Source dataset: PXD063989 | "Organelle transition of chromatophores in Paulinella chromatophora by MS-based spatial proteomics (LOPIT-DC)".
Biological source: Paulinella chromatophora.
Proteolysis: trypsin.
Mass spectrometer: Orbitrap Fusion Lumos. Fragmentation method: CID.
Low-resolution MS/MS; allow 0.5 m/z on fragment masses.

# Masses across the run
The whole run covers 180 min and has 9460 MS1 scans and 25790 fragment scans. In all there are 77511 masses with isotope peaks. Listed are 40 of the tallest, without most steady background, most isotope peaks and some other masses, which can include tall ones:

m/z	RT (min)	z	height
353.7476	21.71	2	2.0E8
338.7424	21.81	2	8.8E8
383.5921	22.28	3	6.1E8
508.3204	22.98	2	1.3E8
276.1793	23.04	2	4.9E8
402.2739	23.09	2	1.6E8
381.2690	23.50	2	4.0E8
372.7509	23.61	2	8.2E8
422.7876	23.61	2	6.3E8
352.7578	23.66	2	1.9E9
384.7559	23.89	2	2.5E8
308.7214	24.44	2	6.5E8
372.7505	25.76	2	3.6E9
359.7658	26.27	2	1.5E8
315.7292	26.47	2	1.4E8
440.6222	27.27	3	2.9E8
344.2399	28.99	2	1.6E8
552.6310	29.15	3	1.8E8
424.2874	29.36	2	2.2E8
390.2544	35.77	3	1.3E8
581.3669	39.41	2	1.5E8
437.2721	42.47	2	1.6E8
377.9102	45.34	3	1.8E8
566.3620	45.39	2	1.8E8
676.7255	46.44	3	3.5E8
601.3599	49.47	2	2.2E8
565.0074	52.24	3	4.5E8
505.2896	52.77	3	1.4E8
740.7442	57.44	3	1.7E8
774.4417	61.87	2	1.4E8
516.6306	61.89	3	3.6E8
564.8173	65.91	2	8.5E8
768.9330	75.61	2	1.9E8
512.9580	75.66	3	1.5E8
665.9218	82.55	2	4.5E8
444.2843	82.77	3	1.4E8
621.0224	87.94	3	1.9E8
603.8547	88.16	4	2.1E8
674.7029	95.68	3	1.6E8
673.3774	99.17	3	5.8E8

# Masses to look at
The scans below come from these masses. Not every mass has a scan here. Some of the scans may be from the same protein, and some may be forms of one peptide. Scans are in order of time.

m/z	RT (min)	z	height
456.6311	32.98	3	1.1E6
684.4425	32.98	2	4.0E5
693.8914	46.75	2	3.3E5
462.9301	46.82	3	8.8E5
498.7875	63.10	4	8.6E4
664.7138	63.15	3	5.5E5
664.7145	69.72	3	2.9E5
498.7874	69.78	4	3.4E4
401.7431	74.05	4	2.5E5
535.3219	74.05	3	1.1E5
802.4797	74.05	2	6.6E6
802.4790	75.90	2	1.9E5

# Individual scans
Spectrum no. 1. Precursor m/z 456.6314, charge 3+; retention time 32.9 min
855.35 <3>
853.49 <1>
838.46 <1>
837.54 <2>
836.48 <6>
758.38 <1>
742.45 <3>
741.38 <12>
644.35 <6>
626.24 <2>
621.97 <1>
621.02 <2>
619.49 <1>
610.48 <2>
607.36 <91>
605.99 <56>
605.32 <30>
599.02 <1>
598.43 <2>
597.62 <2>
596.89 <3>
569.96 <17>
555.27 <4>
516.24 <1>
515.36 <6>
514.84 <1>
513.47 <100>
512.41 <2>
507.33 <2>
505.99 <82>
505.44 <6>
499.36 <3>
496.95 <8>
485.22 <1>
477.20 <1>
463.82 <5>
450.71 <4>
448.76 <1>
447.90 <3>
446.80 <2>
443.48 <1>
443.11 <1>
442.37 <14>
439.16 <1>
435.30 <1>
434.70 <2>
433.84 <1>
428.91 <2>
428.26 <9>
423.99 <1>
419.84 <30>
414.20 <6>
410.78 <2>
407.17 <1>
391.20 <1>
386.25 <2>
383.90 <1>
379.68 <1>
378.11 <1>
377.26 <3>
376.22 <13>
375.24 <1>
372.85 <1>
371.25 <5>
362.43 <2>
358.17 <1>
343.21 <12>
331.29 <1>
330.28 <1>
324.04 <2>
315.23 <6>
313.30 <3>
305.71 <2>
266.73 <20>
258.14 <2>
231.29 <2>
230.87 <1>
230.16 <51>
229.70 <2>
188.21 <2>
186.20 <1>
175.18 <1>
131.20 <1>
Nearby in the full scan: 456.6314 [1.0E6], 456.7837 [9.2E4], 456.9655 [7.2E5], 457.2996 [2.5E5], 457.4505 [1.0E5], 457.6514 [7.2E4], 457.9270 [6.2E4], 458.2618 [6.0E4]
Matched peaks:
  376.22 y1
  266.73 y2++
  855.35 y5
  428.26 y5++
  463.82 y6++
  513.47 y7++
  343.21 b1
  442.37 b2
  610.48 b4
  305.71 b4++
  836.48 b6
  496.95 b7++
  515.36 y2-NH3
  644.35 y3-NH3
  741.38 y4-NH3
  315.23 a1
  377.26 y1 iso1
  516.24 y2-NH3 iso1
  742.45 y4-NH3 iso1
  837.54 b6 iso1
Proposed peptide: (+229.16)-IVAPPERK(+229.16) 99%
From: Actin (C5HIF7, Paulinella chromatophora)

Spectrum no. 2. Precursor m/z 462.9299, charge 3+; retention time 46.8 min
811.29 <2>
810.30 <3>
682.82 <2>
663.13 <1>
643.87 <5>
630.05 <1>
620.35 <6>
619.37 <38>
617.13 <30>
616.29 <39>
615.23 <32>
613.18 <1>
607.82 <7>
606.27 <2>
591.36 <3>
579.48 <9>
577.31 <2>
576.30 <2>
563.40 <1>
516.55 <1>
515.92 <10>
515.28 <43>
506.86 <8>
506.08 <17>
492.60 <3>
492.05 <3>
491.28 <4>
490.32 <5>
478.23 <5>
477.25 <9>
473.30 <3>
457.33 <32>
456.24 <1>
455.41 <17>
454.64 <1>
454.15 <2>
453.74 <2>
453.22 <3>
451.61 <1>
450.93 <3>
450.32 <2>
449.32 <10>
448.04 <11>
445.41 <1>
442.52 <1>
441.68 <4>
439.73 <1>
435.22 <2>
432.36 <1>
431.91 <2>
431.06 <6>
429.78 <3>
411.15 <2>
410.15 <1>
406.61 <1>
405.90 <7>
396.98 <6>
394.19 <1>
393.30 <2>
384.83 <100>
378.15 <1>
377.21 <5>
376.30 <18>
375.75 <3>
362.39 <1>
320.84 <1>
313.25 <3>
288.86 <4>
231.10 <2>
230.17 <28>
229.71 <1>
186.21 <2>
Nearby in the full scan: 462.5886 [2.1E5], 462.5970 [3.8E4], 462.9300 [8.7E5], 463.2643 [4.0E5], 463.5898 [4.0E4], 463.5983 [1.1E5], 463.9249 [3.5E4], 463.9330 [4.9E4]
Matched peaks:
  376.30 y1
  477.25 y2
  576.30 y3
  405.90 y5++
  577.31 b3
  457.33 precursor-H2O+++
Proposed peptide: (+229.16)-M(+15.99)EAFSVTK(+229.16) 99%
From: Transcription antitermination protein NusG (nusG, B1X4D0, Paulinella chromatophora)

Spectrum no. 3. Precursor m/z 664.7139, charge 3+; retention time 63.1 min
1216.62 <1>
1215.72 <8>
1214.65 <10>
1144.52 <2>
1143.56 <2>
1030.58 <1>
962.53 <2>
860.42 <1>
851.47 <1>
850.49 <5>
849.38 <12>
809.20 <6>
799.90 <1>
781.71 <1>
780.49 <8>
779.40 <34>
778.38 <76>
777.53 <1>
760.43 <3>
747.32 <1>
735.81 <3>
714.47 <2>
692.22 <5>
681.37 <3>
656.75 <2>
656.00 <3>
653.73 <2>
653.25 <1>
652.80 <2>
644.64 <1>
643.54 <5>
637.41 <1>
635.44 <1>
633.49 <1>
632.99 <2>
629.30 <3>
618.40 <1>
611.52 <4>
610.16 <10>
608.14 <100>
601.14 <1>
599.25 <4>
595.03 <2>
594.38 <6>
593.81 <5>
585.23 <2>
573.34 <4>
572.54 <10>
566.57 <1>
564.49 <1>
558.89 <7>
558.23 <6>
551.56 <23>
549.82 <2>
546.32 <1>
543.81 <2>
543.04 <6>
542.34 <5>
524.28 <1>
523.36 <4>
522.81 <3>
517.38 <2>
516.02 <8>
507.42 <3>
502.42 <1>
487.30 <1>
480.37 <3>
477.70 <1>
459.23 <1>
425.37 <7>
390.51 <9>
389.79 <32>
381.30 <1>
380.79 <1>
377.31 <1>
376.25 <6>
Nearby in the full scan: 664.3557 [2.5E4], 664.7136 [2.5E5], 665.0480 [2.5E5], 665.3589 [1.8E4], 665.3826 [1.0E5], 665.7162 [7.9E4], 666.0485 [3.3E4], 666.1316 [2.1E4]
Matched peaks:
  376.25 y1
  523.36 y2
  610.16 y3
  681.37 y4
  778.38 y5
  389.79 y5++
  849.38 y6
  425.37 y6++
  517.38 y8++
  480.37 b6++
  572.54 b8++
  1214.65 b9
  608.14 b9++
  760.43 y5-H2O
  377.31 y1 iso1
  524.28 y2 iso1
  779.40 y5 iso1
  850.49 y6 iso1
  1215.72 b9 iso1
Proposed peptide: MEK(+229.16)EIVALAPASM(+15.99)K(+229.16) 99%
From: Actin (C5HIF7, Paulinella chromatophora)

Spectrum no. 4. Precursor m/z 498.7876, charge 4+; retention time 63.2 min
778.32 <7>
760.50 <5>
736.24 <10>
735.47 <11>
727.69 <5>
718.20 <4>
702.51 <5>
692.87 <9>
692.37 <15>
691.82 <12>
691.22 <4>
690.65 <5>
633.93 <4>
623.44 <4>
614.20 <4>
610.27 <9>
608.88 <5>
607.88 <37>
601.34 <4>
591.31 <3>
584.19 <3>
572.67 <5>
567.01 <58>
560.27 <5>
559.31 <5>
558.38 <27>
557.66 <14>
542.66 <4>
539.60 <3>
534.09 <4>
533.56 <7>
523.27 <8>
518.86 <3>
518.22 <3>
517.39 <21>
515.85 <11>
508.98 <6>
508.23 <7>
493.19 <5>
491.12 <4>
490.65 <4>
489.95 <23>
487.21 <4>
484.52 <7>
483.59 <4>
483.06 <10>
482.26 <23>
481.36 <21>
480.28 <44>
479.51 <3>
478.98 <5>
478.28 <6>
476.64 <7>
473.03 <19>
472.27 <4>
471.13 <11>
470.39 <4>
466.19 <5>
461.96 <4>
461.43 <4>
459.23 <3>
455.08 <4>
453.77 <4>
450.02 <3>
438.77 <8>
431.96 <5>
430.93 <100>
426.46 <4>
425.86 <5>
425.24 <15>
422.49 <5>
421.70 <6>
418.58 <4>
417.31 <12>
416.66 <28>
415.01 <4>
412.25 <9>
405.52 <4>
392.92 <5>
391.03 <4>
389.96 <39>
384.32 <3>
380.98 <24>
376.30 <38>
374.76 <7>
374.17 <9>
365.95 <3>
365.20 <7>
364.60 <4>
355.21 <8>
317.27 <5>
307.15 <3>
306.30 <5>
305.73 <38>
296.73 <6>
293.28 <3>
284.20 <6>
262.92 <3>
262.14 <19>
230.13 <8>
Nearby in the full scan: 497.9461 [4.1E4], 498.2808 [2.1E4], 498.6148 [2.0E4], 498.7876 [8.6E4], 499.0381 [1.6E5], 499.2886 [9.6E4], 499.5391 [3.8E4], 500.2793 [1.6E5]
The same neutral mass as scan 3, in a different charge state and at about the same time. The peaks in common include scan 3's b6++, b9++, y1, y2, y3, y5++, y6++ and y8++.
Matched peaks:
  376.30 y1
  523.27 y2
  262.14 y2++
  610.27 y3
  305.73 y3++
  389.96 y5++
  425.24 y6++
  482.26 y7++
  517.39 y8++
  567.01 y9++
  374.17 b4++
  430.93 b5++
  480.28 b6++
  515.85 b7++
  607.88 b9++
  692.37 b11++
  735.47 b12++
Proposed peptide: MEK(+229.16)EIVALAPASM(+15.99)K(+229.16) 99%
From: Actin (C5HIF7, Paulinella chromatophora)

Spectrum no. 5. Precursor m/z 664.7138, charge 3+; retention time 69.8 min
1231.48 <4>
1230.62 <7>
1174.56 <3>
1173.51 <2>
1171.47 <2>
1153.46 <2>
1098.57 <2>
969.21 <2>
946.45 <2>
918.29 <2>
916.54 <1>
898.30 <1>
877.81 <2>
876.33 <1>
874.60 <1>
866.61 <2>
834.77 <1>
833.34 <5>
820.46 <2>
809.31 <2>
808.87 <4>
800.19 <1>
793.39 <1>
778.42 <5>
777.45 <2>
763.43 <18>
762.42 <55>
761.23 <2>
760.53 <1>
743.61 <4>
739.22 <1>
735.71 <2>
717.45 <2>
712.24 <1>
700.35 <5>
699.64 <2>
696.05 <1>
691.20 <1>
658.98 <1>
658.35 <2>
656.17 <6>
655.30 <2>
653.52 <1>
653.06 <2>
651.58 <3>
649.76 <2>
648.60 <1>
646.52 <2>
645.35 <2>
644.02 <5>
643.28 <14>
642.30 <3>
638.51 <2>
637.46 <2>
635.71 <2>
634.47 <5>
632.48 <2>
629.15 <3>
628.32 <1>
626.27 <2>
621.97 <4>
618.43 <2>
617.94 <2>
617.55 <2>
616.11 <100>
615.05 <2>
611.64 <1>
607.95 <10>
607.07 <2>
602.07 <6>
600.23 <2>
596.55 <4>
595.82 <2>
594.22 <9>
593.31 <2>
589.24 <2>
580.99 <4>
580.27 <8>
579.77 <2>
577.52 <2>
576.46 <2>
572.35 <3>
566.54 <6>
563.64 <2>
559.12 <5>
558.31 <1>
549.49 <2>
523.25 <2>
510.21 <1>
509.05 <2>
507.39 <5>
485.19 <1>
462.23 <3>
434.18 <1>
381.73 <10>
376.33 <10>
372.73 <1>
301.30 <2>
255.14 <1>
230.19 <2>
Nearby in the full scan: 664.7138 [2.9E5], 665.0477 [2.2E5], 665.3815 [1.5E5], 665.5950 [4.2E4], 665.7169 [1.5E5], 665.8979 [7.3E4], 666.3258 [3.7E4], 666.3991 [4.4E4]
Matched peaks:
  376.33 y1
  507.39 y2
  594.22 y3
  762.42 y5
  381.73 y5++
  833.34 y6
  946.45 y7
  559.12 y9++
  634.47 b3
  580.27 b8++
  1230.62 b9
  743.61 b12++
  808.87 b13++
  1231.48 b9 iso1
Proposed peptide: M(+15.99)EK(+229.16)EIVALAPASMK(+229.16) 99%
From: Actin (C5HIF7, Paulinella chromatophora)

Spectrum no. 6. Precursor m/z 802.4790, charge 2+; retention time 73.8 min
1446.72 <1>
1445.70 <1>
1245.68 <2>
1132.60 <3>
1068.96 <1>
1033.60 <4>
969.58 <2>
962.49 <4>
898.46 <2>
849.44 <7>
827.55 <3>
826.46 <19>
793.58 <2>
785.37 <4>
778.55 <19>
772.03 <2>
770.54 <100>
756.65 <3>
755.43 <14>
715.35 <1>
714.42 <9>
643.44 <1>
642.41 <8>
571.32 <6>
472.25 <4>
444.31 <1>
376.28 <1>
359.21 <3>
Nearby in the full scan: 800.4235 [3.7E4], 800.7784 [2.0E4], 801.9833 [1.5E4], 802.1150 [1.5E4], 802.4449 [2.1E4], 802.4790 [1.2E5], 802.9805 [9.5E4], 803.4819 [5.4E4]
Compared with scan 3, the neutral mass is about 388.18 Da lighter. Recurring here: scan 3's y1, y5 and y6. Shifted by that mass: that scan's b9 to 826.46 (b6 here).
Matched peaks:
  376.28 y1
  778.55 y5
  849.44 y6
  962.49 y7
  1033.60 y8
  1132.60 y9
  1245.68 y10
  472.25 b2
  571.32 b3
  642.41 b4
  755.43 b5
  826.46 b6
  444.31 a2
  793.58 precursor-H2O++
  643.44 b4 iso1
  827.55 b6 iso1
Proposed peptide: (+229.16)-EIVALAPASM(+15.99)K(+229.16) 99%
From: Actin (C5HIF7, Paulinella chromatophora)

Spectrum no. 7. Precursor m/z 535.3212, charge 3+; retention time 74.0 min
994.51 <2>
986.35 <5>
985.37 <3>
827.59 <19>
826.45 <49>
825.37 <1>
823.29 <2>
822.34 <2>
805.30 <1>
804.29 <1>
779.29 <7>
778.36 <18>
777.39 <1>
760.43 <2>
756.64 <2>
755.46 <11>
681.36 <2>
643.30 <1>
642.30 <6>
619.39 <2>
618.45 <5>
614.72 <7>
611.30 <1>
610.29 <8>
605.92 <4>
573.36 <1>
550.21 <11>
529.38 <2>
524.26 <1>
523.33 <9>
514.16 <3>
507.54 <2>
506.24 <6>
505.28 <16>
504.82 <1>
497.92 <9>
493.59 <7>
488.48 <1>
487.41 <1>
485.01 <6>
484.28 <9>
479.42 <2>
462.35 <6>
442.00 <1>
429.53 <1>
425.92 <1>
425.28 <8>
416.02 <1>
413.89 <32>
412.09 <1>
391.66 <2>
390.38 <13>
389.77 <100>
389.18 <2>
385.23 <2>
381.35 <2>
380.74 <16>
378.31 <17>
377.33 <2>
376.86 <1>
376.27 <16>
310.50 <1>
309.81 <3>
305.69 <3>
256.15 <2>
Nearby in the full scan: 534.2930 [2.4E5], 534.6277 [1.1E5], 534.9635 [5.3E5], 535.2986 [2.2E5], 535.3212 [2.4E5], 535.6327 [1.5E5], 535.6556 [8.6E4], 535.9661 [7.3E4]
The same neutral mass as scan 6, in a different charge state and at about the same time. Shared peaks include that scan's b4, b5, b6, y1 and y5.
Matched peaks:
  376.27 y1
  523.33 y2
  610.29 y3
  305.69 y3++
  681.36 y4
  778.36 y5
  389.77 y5++
  425.28 y6++
  642.30 b4
  755.46 b5
  378.31 b5++
  826.45 b6
  413.89 b6++
  462.35 b7++
  497.92 b8++
  505.28 y2-H2O
  380.74 y5-H2O++
  605.92 b10-H2O++
  524.26 y2 iso1
  611.30 y3 iso1
  643.30 b4 iso1
  756.64 b5 iso1
  779.29 y5 iso1
  827.59 b6 iso1
Proposed peptide: (+229.16)-EIVALAPASM(+15.99)K(+229.16) 99%
From: Actin (C5HIF7, Paulinella chromatophora)

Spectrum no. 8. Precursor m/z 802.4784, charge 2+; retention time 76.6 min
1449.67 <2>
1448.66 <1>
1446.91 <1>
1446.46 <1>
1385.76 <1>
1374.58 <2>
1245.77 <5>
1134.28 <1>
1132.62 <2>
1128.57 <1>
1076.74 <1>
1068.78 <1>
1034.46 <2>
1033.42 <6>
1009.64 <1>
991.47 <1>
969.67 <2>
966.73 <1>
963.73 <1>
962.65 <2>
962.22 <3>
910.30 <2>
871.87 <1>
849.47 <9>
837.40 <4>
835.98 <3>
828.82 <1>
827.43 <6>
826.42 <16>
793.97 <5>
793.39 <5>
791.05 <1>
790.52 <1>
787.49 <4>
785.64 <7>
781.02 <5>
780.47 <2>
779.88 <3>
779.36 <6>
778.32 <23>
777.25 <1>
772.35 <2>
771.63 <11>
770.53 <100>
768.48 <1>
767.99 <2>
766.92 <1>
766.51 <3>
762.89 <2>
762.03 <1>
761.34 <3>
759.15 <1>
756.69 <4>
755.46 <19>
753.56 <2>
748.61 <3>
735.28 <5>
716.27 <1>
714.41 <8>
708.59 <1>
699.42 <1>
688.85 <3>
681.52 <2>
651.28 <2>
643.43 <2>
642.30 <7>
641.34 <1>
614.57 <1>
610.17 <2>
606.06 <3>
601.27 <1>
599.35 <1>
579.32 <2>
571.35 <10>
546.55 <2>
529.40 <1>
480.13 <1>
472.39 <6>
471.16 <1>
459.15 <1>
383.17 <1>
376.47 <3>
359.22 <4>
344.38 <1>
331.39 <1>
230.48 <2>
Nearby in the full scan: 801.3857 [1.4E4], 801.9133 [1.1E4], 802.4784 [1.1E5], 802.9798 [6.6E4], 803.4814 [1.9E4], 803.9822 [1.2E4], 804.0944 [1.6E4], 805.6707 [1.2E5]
The same neutral mass as scan 7, in a different charge state, but 3 min later. Recurring here: scan 7's b4, b5, b6, y1, y4 and y5.
Matched peaks:
  376.47 y1
  681.52 y4
  778.32 y5
  849.47 y6
  1033.42 y8
  1132.62 y9
  1245.77 y10
  472.39 b2
  571.35 b3
  642.30 b4
  755.46 b5
  826.42 b6
  761.34 y5-NH3
  793.39 precursor-H2O++
  643.43 b4 iso1
  779.36 y5 iso1
  827.43 b6 iso1
  1034.46 y8 iso1
Proposed peptide: (+229.16)-EIVALAPASM(+15.99)K(+229.16) 99%
From: Actin (C5HIF7, Paulinella chromatophora)

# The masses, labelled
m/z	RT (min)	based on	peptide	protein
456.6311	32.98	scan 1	(+229.16)-IVAPPERK(+229.16)	Actin (C5HIF7)
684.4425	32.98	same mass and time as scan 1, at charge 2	(+229.16)-IVAPPERK(+229.16)	Actin (C5HIF7)
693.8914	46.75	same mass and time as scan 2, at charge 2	(+229.16)-M(+15.99)EAFSVTK(+229.16)	nusG
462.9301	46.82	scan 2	(+229.16)-M(+15.99)EAFSVTK(+229.16)	nusG
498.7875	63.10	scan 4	MEK(+229.16)EIVALAPASM(+15.99)K(+229.16)	Actin (C5HIF7)
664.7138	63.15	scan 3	MEK(+229.16)EIVALAPASM(+15.99)K(+229.16)	Actin (C5HIF7)
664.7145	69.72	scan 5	M(+15.99)EK(+229.16)EIVALAPASMK(+229.16)	Actin (C5HIF7)
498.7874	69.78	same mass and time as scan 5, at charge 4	M(+15.99)EK(+229.16)EIVALAPASMK(+229.16)	Actin (C5HIF7)
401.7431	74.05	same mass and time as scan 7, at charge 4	(+229.16)-EIVALAPASM(+15.99)K(+229.16)	Actin (C5HIF7)
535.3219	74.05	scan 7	(+229.16)-EIVALAPASM(+15.99)K(+229.16)	Actin (C5HIF7)
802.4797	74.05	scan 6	(+229.16)-EIVALAPASM(+15.99)K(+229.16)	Actin (C5HIF7)
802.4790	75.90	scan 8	(+229.16)-EIVALAPASM(+15.99)K(+229.16)	Actin (C5HIF7)

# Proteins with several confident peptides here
- Scans 1, 3, 4, 5, 6, 7 and 8: 3 peptides of Actin (C5HIF7, Paulinella chromatophora). These scans cover residues 236-249 and 252-259 of its 279 residues.